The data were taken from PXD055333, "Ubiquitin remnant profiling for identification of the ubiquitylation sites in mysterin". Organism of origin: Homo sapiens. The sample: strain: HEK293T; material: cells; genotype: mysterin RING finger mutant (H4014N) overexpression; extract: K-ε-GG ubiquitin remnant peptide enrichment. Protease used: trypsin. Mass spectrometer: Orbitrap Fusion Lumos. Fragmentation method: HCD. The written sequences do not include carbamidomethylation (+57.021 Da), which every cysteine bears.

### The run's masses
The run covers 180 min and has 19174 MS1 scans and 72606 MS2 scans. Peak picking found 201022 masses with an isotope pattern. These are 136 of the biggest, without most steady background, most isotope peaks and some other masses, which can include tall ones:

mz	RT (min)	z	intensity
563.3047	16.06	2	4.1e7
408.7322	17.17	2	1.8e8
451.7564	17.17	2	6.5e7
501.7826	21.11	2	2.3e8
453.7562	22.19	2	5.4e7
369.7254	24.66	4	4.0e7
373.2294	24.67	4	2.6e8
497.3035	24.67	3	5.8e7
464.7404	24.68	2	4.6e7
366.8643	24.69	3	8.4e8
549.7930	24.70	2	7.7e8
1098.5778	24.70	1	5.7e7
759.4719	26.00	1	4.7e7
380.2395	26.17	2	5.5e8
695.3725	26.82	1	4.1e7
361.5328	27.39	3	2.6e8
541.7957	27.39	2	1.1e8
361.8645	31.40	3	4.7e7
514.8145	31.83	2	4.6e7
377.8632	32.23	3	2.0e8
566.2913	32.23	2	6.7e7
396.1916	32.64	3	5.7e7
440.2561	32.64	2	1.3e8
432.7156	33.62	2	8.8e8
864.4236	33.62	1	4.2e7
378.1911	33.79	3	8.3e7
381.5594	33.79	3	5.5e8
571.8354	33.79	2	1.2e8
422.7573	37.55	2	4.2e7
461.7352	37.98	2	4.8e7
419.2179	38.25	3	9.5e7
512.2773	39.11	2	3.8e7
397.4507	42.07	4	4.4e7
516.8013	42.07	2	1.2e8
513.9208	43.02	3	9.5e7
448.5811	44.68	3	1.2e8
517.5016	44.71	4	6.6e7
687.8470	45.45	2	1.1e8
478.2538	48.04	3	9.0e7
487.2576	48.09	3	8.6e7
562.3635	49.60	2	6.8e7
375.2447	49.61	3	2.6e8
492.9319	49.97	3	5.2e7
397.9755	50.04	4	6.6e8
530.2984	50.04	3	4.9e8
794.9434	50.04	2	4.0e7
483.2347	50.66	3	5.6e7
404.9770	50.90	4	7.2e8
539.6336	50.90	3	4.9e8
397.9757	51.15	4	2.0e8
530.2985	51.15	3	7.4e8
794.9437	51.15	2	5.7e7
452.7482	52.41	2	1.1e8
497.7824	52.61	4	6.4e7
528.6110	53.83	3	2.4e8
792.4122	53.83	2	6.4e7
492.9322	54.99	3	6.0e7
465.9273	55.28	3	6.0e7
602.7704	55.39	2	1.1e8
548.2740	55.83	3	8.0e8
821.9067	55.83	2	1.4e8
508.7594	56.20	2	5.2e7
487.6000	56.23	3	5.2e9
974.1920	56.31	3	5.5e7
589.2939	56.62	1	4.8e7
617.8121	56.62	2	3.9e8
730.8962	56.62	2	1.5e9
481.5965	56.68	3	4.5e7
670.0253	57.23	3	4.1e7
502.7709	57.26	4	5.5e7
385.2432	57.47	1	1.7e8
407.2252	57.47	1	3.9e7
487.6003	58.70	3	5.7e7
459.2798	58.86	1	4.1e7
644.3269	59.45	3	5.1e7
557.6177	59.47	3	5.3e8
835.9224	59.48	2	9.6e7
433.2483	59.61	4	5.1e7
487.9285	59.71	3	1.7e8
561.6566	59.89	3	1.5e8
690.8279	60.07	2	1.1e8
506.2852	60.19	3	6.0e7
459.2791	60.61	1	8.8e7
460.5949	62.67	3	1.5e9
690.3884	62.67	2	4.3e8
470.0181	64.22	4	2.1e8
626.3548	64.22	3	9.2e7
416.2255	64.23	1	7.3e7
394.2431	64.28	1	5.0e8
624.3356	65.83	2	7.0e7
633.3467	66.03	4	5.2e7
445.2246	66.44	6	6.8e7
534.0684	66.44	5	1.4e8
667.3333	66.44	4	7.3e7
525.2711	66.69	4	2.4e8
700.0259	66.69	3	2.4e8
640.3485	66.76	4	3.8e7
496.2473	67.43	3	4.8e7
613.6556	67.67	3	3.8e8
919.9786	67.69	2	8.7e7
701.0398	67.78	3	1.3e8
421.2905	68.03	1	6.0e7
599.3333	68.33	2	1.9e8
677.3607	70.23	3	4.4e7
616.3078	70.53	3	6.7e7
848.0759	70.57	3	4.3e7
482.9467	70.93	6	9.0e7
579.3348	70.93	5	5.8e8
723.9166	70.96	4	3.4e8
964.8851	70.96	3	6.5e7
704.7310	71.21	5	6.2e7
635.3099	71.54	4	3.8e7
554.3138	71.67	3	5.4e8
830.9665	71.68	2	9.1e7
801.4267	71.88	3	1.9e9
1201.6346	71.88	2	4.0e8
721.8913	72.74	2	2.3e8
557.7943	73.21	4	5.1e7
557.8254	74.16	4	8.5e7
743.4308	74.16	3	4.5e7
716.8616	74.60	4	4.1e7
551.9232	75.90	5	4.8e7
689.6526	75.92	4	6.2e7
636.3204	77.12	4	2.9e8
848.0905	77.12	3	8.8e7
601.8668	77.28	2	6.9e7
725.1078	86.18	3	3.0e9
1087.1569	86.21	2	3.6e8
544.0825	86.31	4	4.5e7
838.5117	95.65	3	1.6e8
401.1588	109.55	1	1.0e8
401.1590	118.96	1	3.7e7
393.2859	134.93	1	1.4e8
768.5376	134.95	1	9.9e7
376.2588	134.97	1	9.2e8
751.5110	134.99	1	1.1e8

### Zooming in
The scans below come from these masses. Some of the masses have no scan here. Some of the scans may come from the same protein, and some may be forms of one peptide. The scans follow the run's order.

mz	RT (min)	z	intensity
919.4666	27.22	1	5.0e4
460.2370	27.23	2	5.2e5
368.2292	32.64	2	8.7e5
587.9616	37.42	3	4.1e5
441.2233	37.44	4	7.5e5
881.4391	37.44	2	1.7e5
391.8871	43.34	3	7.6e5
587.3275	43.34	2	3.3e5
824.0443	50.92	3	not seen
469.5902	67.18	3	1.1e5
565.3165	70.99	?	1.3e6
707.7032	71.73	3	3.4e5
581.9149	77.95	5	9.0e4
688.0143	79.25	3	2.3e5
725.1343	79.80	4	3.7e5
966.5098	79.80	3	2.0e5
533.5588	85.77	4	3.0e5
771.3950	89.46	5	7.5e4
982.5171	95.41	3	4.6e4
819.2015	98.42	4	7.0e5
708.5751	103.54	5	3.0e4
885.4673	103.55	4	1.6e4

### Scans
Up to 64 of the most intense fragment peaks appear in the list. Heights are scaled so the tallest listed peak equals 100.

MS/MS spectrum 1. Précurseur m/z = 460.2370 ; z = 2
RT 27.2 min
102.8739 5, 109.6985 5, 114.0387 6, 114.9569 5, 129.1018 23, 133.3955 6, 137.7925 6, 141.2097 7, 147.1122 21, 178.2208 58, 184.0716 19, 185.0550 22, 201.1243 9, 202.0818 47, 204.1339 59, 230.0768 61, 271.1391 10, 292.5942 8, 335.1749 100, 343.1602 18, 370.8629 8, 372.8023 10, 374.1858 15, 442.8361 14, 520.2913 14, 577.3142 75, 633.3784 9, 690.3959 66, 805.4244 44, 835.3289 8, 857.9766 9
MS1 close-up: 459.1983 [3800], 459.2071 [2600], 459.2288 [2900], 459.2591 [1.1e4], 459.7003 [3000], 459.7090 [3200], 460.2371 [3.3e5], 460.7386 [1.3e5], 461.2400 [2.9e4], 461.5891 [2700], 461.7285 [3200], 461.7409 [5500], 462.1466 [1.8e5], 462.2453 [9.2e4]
Shortlist: {"NDLK(gg)MGK": "99%"}
From: Peptidyl-tRNA hydrolase 2, mitochondrial (PTRH2, Q9Y3E5)
Labelled peaks: 129.1018 = y1-H2O; 147.1122 = y1; 202.0818 = a2; 204.1339 = y2; 230.0768 = b2; 335.1749 = y3; 343.1602 = b3; 374.1858 = internal-K(gg)M; 577.3142 = y4; 690.3959 = y5; 805.4244 = y6

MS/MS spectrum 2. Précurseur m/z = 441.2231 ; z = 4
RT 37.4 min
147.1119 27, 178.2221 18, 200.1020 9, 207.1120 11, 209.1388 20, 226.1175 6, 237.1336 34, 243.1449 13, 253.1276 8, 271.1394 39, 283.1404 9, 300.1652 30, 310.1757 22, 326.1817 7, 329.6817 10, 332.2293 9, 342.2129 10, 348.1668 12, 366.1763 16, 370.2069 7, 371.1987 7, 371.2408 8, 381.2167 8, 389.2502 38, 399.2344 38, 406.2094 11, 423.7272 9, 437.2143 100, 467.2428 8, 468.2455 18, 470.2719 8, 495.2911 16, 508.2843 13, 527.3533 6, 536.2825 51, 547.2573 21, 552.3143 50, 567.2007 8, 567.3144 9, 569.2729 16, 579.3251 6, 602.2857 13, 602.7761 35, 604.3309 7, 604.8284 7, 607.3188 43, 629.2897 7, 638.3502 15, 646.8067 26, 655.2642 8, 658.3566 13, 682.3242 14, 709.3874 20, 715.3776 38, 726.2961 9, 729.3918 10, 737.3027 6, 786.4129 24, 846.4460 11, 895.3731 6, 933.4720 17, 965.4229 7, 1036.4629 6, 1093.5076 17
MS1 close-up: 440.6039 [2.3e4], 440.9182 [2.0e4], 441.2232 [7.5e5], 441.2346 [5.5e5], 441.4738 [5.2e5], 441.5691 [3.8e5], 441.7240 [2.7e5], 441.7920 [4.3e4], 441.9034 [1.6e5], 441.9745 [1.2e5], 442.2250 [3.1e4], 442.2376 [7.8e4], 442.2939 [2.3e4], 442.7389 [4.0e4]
Shortlist: {"GK(gg)VAAQCSHAAVSAYK": "99%"}
From: Peptidyl-tRNA hydrolase 2, mitochondrial (PTRH2, Q9Y3E5)
Labelled peaks: 147.1119 = y1; 271.1394 = internal-AAQ; 283.1404 = b2-NH3; 300.1652 = b2; 310.1757 = y2; 326.1817 = b6-H2O++; 370.2069 = internal-VAAQ; 371.2408 = a3; 381.2167 = y3; 399.2344 = b3; 423.7272 = y8++; 467.2428 = y9++; 468.2455 = y4; 470.2719 = b4; 547.2573 = y10++; 567.3144 = y5; 602.2857 = y11-H2O++; 602.7761 = y11-NH3++; 638.3502 = y6; 646.8067 = y12++; 682.3242 = y13++; 709.3874 = y7; 846.4460 = y8; 933.4720 = y9; 1036.4629 = b9-NH3; 1093.5076 = y10

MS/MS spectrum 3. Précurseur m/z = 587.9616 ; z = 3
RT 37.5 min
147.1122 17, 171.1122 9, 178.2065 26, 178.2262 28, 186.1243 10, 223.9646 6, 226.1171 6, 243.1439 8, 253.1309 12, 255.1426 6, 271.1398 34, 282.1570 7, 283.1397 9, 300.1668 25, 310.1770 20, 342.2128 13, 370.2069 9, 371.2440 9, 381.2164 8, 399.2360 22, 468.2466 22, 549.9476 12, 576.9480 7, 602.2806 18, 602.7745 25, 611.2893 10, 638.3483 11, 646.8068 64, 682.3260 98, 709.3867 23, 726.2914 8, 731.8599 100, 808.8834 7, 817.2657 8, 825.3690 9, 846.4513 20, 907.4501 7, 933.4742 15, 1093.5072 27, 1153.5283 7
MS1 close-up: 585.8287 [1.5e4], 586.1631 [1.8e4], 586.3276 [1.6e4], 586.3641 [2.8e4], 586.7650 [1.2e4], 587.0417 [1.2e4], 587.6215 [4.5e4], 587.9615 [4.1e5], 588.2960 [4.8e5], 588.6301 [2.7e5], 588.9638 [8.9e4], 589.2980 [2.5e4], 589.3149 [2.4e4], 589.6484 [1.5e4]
Same neutral mass as scan 2, at another charge and at about the same time. The peaks in common include that scan's y4, y6, y7, y8, y9, y10, y12++ and y13++.
Shortlist: {"GK(gg)VAAQCSHAAVSAYK": "99%"}
From: Peptidyl-tRNA hydrolase 2, mitochondrial (PTRH2, Q9Y3E5)
Labelled peaks: 147.1122 = y1; 171.1122 = internal-VA; 271.1398 = internal-AAQ; 282.1570 = b2-H2O; 283.1397 = b2-NH3; 300.1668 = b2; 310.1770 = y2; 342.2128 = internal-K(gg)V; 370.2069 = internal-VAAQ; 371.2440 = a3; 381.2164 = y3; 399.2360 = b3; 468.2466 = y4; 602.2806 = y11-H2O++; 602.7745 = y11-NH3++; 611.2893 = y11++; 638.3483 = y6; 646.8068 = y12++; 682.3260 = y13++; 709.3867 = y7; 731.8599 = y14++; 846.4513 = y8; 933.4742 = y9; 1093.5072 = y10

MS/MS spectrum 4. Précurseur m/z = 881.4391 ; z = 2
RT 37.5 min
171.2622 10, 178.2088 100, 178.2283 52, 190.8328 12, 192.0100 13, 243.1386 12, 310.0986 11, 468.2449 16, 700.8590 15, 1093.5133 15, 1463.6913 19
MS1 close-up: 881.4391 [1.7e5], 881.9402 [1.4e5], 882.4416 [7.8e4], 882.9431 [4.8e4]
Shortlist: {"GK(gg)VAAQCSHAAVSAYK": "60%"}
From: Peptidyl-tRNA hydrolase 2, mitochondrial (PTRH2, Q9Y3E5), if the peptide is right
Labelled peaks: 468.2449 = y4; 1093.5133 = y10

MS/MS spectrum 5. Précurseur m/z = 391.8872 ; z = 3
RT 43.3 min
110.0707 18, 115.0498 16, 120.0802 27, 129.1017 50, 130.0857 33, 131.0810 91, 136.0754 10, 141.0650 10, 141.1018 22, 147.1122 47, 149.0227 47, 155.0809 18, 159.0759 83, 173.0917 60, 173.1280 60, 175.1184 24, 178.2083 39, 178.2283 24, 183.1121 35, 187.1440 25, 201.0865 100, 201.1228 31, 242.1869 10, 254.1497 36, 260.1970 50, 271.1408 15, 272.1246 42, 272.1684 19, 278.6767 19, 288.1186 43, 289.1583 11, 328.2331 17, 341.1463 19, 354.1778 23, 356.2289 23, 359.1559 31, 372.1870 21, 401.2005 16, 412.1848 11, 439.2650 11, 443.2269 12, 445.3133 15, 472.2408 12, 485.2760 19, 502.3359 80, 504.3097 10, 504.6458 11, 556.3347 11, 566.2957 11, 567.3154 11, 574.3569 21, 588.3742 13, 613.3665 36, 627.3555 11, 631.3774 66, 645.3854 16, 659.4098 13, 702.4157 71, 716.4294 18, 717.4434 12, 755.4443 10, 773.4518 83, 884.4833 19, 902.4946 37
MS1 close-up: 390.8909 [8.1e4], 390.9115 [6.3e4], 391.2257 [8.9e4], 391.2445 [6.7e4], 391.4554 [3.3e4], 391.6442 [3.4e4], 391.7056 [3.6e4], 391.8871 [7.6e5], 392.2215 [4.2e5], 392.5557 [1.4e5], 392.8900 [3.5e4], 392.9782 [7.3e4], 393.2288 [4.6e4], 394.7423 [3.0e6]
Shortlist: {"LSAEAAEK(gg)LK": "99%"}
From: DNA replication licensing factor MCM5 (MCM5, P33992)
Labelled peaks: 129.1017 = y1-H2O; 130.0857 = y1-NH3; 147.1122 = y1; 173.1280 = a2; 183.1121 = b2-H2O; 201.1228 = b2; 242.1869 = y2-H2O; 254.1497 = b3-H2O; 260.1970 = y2; 272.1246 = internal-AEA; 288.1186 = internal-SAE; 359.1559 = internal-SAEA; 401.2005 = b4; 443.2269 = internal-AEK(gg); 472.2408 = b5; 502.3359 = y3; 613.3665 = y4-H2O; 631.3774 = y4; 702.4157 = y5; 755.4443 = y6-H2O; 773.4518 = y6; 884.4833 = y7-H2O; 902.4946 = y7

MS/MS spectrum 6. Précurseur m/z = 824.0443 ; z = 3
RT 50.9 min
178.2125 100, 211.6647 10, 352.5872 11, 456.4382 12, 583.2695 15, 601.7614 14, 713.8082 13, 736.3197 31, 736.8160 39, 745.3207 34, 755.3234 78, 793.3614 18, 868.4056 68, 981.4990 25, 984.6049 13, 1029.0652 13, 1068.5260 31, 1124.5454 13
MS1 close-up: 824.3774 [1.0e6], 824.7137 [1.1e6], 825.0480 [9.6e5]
Shortlist: {"TSK(gg)THTDTESEASILGDSGEYK": "90%"}
From: Peptidyl-tRNA hydrolase 2, mitochondrial (PTRH2, Q9Y3E5)
Labelled peaks: 583.2695 = y5; 601.7614 = b10++; 736.3197 = b13-H2O++; 736.8160 = b13-NH3++; 745.3207 = b13++; 755.3234 = y7; 793.3614 = y15++; 868.4056 = y8; 981.4990 = y9; 1068.5260 = y10

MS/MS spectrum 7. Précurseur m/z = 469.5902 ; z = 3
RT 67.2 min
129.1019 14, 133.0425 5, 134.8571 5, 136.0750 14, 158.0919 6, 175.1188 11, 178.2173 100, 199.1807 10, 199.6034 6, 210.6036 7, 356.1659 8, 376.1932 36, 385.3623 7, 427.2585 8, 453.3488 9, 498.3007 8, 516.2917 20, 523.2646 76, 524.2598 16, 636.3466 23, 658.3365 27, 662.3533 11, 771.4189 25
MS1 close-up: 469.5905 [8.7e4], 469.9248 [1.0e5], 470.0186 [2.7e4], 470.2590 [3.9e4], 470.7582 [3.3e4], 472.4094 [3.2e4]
Shortlist: {"K(gg)AIACLLFGGSR": "99%"}
From: DNA replication licensing factor MCM5 (MCM5, P33992)
Labelled peaks: 133.0425 = C(cam) immonium; 158.0919 = y1-NH3; 175.1188 = y1; 376.1932 = y4; 427.2585 = b3; 498.3007 = b4; 516.2917 = b8++; 523.2646 = y5; 636.3466 = y6; 658.3365 = b5; 771.4189 = b6

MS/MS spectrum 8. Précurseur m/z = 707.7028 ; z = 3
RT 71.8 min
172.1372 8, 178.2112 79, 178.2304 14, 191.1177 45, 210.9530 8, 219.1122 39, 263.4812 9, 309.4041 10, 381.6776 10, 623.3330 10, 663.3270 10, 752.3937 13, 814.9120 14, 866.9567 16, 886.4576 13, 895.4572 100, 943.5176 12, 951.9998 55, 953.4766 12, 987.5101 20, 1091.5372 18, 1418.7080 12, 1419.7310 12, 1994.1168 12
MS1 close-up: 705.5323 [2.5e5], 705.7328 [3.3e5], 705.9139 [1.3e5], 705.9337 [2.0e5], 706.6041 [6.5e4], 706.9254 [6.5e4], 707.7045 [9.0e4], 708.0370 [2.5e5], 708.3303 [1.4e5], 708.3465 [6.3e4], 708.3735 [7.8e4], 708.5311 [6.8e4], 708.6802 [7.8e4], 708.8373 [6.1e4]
Shortlist: {"FAIGSQVSEHSIIK(gg)DFTK": "70%", "FAIGSQVSEHSIIKDFTK(gg)": "20%"}
Too few site-determining ions to place the modification firmly.
From: DNA replication licensing factor MCM5 (MCM5, P33992)
Labelled peaks, assuming the first: 191.1177 = a2; 219.1122 = b2; 752.3937 = y5; 814.9120 = y13-NH3++; 866.9567 = y14++; 886.4576 = y15-H2O++; 895.4572 = y15++; 951.9998 = y16++; 987.5101 = y17++; 1418.7080 = y11

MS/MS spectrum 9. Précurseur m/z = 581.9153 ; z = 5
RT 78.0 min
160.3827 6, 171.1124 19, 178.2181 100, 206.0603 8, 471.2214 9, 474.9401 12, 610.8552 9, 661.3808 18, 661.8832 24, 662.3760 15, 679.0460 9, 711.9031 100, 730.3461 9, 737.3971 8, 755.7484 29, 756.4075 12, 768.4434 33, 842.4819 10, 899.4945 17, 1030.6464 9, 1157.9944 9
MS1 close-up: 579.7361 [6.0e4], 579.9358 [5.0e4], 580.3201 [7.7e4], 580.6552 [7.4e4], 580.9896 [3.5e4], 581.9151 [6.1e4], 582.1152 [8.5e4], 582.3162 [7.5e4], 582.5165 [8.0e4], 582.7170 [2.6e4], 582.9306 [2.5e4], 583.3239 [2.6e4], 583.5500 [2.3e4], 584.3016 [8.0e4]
Shortlist: {"AVLGANDPEK(gg)NFLTTAIRPHGIFGPR": "60%"}
From: Sterol-4-alpha-carboxylate 3-dehydrogenase, decarboxylating (NSDHL, Q15738), if the peptide is right
Labelled peaks: 171.1124 = b2; 474.9401 = y13+++; 610.8552 = y11++; 661.3808 = y12++; 661.8832 = y12++ iso1; 711.9031 = y13++; 755.7484 = y19+++; 768.4434 = y14++

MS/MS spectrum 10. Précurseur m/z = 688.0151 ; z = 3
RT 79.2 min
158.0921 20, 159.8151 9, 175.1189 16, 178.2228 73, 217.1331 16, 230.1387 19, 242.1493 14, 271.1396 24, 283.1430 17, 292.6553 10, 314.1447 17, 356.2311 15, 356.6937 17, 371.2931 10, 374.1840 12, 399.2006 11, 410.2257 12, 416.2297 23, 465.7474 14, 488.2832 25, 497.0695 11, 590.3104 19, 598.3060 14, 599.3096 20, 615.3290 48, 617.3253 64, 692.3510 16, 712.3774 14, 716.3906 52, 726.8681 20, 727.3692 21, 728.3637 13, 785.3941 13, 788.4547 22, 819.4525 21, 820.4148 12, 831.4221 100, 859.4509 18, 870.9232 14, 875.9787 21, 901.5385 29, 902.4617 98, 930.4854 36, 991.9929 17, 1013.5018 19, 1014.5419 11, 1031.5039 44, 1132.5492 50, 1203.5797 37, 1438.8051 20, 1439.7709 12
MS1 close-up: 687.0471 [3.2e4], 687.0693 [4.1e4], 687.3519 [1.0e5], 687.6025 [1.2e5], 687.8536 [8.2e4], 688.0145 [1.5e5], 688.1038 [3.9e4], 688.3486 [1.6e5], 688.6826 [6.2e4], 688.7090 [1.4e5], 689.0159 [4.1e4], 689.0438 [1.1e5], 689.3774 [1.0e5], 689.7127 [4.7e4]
Shortlist: {"MK(gg)LQPFATEADVEEALR": "99%"}
From: DNA replication licensing factor MCM5 (MCM5, P33992)
Labelled peaks: 158.0921 = y1-NH3; 175.1189 = y1; 242.1493 = internal-LQ; 356.2311 = internal-K(gg)L; 356.6937 = b5++; 374.1840 = b2; 465.7474 = b7++; 488.2832 = y4; 598.3060 = b4-NH3; 599.3096 = y5-H2O; 615.3290 = b4; 617.3253 = y5; 712.3774 = b5; 716.3906 = y6; 831.4221 = y7; 859.4509 = b6; 902.4617 = y8; 930.4854 = b7; 1031.5039 = y9; 1132.5492 = y10; 1203.5797 = y11

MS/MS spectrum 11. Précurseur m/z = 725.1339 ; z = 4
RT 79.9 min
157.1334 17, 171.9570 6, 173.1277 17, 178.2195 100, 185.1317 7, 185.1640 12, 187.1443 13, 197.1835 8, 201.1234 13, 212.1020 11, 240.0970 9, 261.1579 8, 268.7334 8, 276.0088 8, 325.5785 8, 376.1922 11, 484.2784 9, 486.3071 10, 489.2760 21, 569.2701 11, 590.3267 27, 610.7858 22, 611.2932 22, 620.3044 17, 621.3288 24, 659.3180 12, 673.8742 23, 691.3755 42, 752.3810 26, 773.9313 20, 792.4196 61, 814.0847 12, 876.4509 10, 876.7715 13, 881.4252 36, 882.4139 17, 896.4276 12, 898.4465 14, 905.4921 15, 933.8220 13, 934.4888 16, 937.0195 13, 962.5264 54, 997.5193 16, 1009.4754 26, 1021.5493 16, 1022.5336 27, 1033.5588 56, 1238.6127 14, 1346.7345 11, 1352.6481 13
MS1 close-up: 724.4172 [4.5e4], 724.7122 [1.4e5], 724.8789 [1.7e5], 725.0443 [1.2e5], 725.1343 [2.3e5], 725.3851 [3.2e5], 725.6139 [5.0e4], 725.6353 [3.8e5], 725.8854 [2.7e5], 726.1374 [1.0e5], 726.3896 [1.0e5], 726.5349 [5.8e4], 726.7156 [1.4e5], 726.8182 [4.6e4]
Shortlist: {"VAIHEAMEQQTISIAK(gg)AGITTTLNSR": "99%"}
From: DNA replication licensing factor MCM5 (MCM5, P33992)
Labelled peaks: 173.1277 = internal-IS-CO; 201.1234 = internal-IS; 376.1922 = y3; 489.2760 = y4; 569.2701 = b10++; 590.3267 = y5; 610.7858 = b11-H2O++; 611.2932 = b11-H2O++ iso1; 621.3288 = b6; 673.8742 = y12++; 691.3755 = y6; 752.3810 = b7; 773.9313 = y14++; 792.4196 = y7; 881.4252 = b8; 905.4921 = y8; 962.5264 = y9; 1009.4754 = b9; 1033.5588 = y10; 1346.7345 = y12

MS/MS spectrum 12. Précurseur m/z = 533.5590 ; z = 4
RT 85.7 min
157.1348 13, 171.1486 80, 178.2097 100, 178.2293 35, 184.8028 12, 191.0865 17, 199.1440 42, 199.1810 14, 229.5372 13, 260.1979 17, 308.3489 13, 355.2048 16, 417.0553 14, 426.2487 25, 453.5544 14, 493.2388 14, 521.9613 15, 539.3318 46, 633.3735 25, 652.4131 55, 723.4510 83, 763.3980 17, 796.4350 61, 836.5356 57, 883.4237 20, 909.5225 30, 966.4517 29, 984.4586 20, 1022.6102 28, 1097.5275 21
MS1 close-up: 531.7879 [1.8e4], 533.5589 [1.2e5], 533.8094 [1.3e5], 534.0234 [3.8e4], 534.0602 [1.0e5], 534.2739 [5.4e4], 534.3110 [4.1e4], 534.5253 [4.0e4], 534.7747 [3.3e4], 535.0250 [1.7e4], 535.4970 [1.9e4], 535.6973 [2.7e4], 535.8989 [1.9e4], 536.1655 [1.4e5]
Shortlist: {"VVVK(gg)APDEETLIALLAHAK": "90%"}
From: Peptidyl-tRNA hydrolase 2, mitochondrial (PTRH2, Q9Y3E5)
Labelled peaks: 171.1486 = a2; 199.1440 = b2; 355.2048 = y3; 426.2487 = y4; 539.3318 = y5; 652.4131 = y6; 723.4510 = y7; 796.4350 = y15++; 836.5356 = y8

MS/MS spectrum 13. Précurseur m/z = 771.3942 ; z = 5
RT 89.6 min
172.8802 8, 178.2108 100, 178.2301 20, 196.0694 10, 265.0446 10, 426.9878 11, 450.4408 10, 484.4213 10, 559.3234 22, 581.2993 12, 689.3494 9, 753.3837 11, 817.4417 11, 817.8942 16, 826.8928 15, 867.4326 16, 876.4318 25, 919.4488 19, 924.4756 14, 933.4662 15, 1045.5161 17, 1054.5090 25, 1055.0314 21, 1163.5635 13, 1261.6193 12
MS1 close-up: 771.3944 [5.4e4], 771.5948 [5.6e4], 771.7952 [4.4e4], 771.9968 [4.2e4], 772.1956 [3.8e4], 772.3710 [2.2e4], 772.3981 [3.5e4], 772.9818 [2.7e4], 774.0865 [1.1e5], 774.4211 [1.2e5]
Shortlist: {"EVADEVTRPRPSGEEVLQDIQVMLK(gg)SDASPSSIR": "60%"}
From: DNA replication licensing factor MCM5 (MCM5, P33992), if the peptide is right
Labelled peaks: 559.3234 = y5; 581.2993 = y10++; 689.3494 = b13-NH3++; 753.3837 = b14-H2O++; 817.8942 = b15-H2O++; 826.8928 = b15++; 867.4326 = b16-H2O++; 876.4318 = b16++; 919.4488 = y9; 924.4756 = b17-NH3++; 1045.5161 = b19-H2O++; 1054.5090 = b19++

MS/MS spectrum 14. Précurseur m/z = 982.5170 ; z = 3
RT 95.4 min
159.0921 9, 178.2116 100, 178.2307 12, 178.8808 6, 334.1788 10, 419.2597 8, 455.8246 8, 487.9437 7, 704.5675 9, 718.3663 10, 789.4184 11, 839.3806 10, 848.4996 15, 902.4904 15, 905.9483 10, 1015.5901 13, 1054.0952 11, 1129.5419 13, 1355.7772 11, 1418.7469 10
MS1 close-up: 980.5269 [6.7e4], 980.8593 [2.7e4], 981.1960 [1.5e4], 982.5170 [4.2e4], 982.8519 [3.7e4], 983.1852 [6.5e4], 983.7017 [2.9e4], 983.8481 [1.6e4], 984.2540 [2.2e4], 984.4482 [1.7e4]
Shortlist: {"YLGLYNDPNSNPK(gg)IVQLLAGVADQTK": "90%"}
From: Electrogenic aspartate/glutamate antiporter SLC25A12, mitochondrial (SLC25A12, O75746)
Labelled peaks: 334.1788 = b3; 718.3663 = y7; 789.4184 = y8; 839.3806 = b7; 902.4904 = y9; 1015.5901 = y10; 1054.0952 = y19++; 1355.7772 = y13

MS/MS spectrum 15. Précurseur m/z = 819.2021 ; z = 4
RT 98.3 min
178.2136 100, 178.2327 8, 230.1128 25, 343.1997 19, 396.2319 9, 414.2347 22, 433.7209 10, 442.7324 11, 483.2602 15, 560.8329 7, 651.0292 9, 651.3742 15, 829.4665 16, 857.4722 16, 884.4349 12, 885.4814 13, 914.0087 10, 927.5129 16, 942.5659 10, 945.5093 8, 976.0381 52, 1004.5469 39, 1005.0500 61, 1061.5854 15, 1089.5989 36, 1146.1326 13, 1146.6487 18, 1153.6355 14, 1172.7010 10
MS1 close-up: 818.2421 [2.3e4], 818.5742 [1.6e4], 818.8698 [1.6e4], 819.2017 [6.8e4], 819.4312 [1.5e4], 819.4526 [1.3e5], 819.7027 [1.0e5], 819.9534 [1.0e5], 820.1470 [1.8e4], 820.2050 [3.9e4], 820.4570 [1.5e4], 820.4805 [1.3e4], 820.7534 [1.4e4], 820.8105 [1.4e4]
Shortlist: {"TQIAPGSQTVLGIGPGPADLIDKVTGHLK(gg)LY": "80%", "TQIAPGSQTVLGIGPGPADLIDK(gg)VTGHLKLY": "10%"}
Too few site-determining ions to place the modification firmly.
From: Peptidyl-tRNA hydrolase 2, mitochondrial (PTRH2, Q9Y3E5)
Labelled peaks, assuming the first: 230.1128 = b2; 343.1997 = b3; 396.2319 = b4-H2O; 414.2347 = b4; 651.0292 = y17+++; 884.4349 = b9; 927.5129 = y16++; 945.5093 = y7; 976.0381 = y17++; 1004.5469 = y18++; 1005.0500 = y18++ iso1; 1089.5989 = y20++; 1146.1326 = y21++; 1153.6355 = b12; 1172.7010 = y9

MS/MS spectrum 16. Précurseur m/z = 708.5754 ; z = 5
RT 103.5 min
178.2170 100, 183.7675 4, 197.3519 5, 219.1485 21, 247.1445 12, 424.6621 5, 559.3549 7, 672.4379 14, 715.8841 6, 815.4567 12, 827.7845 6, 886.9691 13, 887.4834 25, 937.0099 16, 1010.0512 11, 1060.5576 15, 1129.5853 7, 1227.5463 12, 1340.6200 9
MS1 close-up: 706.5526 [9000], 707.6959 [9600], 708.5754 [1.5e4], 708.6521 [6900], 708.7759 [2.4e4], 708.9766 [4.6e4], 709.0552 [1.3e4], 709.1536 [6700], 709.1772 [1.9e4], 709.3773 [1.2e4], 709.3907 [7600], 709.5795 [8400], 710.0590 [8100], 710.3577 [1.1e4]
Shortlist: {"FVIGN(deam)GK(gg)NLVDFTFVENVVHGHILAAEQLSR": "50%", "FVIGNGK(gg)N(deam)LVDFTFVENVVHGHILAAEQLSR": "10%"}
From: Sterol-4-alpha-carboxylate 3-dehydrogenase, decarboxylating (NSDHL, Q15738), if the peptide is right
Labelled peaks, assuming the first: 219.1485 = a2; 247.1445 = b2; 715.8841 = y13++; 886.9691 = y16++; 887.4834 = y8; 1010.0512 = y18++; 1060.5576 = y19++

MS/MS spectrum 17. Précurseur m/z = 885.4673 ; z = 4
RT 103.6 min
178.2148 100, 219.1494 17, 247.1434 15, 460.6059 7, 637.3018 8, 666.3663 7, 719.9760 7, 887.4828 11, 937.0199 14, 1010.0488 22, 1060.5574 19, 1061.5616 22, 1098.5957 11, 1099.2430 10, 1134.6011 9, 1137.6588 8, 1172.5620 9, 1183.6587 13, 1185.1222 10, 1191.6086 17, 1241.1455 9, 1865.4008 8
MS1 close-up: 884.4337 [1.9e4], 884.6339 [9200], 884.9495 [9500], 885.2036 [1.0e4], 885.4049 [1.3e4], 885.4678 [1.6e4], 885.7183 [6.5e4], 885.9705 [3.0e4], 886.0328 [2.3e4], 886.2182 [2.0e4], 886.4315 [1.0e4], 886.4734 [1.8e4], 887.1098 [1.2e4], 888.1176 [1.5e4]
Shortlist: {"FVIGN(deam)GK(gg)NLVDFTFVENVVHGHILAAEQLSR": "75%", "FVIGNGK(gg)N(deam)LVDFTFVENVVHGHILAAEQLSR": "15%"}
From: Sterol-4-alpha-carboxylate 3-dehydrogenase, decarboxylating (NSDHL, Q15738)
Labelled peaks, assuming the first: 219.1494 = a2; 247.1434 = b2; 666.3663 = y12++; 887.4828 = y8; 1010.0488 = y18++; 1060.5574 = y19++; 1137.6588 = y10; 1191.6086 = y21++; 1241.1455 = y22++

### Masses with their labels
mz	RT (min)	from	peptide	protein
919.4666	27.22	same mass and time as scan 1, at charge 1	NDLK(gg)MGK	PTRH2
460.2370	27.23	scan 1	NDLK(gg)MGK	PTRH2
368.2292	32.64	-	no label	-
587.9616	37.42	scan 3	GK(gg)VAAQCSHAAVSAYK	PTRH2
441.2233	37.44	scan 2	GK(gg)VAAQCSHAAVSAYK	PTRH2
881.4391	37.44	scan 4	GK(gg)VAAQCSHAAVSAYK (uncertain)	PTRH2, if the peptide is right
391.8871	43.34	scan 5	LSAEAAEK(gg)LK	MCM5
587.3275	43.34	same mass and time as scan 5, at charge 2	LSAEAAEK(gg)LK	MCM5
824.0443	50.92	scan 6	TSK(gg)THTDTESEASILGDSGEYK	PTRH2
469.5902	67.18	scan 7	K(gg)AIACLLFGGSR	MCM5
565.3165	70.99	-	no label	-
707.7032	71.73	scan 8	FAIGSQVSEHSIIK(gg)DFTK (site uncertain)	MCM5
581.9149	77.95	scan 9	AVLGANDPEK(gg)NFLTTAIRPHGIFGPR (uncertain)	NSDHL, if the peptide is right
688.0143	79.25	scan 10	MK(gg)LQPFATEADVEEALR	MCM5
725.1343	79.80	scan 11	VAIHEAMEQQTISIAK(gg)AGITTTLNSR	MCM5
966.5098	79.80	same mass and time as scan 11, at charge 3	VAIHEAMEQQTISIAK(gg)AGITTTLNSR	MCM5
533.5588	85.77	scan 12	VVVK(gg)APDEETLIALLAHAK	PTRH2
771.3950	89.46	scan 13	EVADEVTRPRPSGEEVLQDIQVMLK(gg)SDASPSSIR (uncertain)	MCM5, if the peptide is right
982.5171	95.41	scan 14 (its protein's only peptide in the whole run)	YLGLYNDPNSNPK(gg)IVQLLAGVADQTK	SLC25A12 (rests on one peptide)
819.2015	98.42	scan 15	TQIAPGSQTVLGIGPGPADLIDKVTGHLK(gg)LY (site uncertain)	PTRH2
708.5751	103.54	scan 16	FVIGN(deam)GK(gg)NLVDFTFVENVVHGHILAAEQLSR (only a guess)	NSDHL, if the peptide is right
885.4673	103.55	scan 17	FVIGN(deam)GK(gg)NLVDFTFVENVVHGHILAAEQLSR (uncertain)	NSDHL

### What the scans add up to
- Scans 1, 2, 3, 6, 12 and 15: 5 peptides of Peptidyl-tRNA hydrolase 2, mitochondrial (PTRH2, Q9Y3E5). These scans cover residues 45-66, 73-95, 116-134 and 149-179 of its 179 residues. Scan 4 may belong here too.
- Scans 5, 7, 8, 10 and 11: 5 peptides of DNA replication licensing factor MCM5 (MCM5, P33992). These scans cover residues 351-362, 456-481, 574-583, 626-642 and 683-700 of its 734 residues. Scan 13 may belong here too.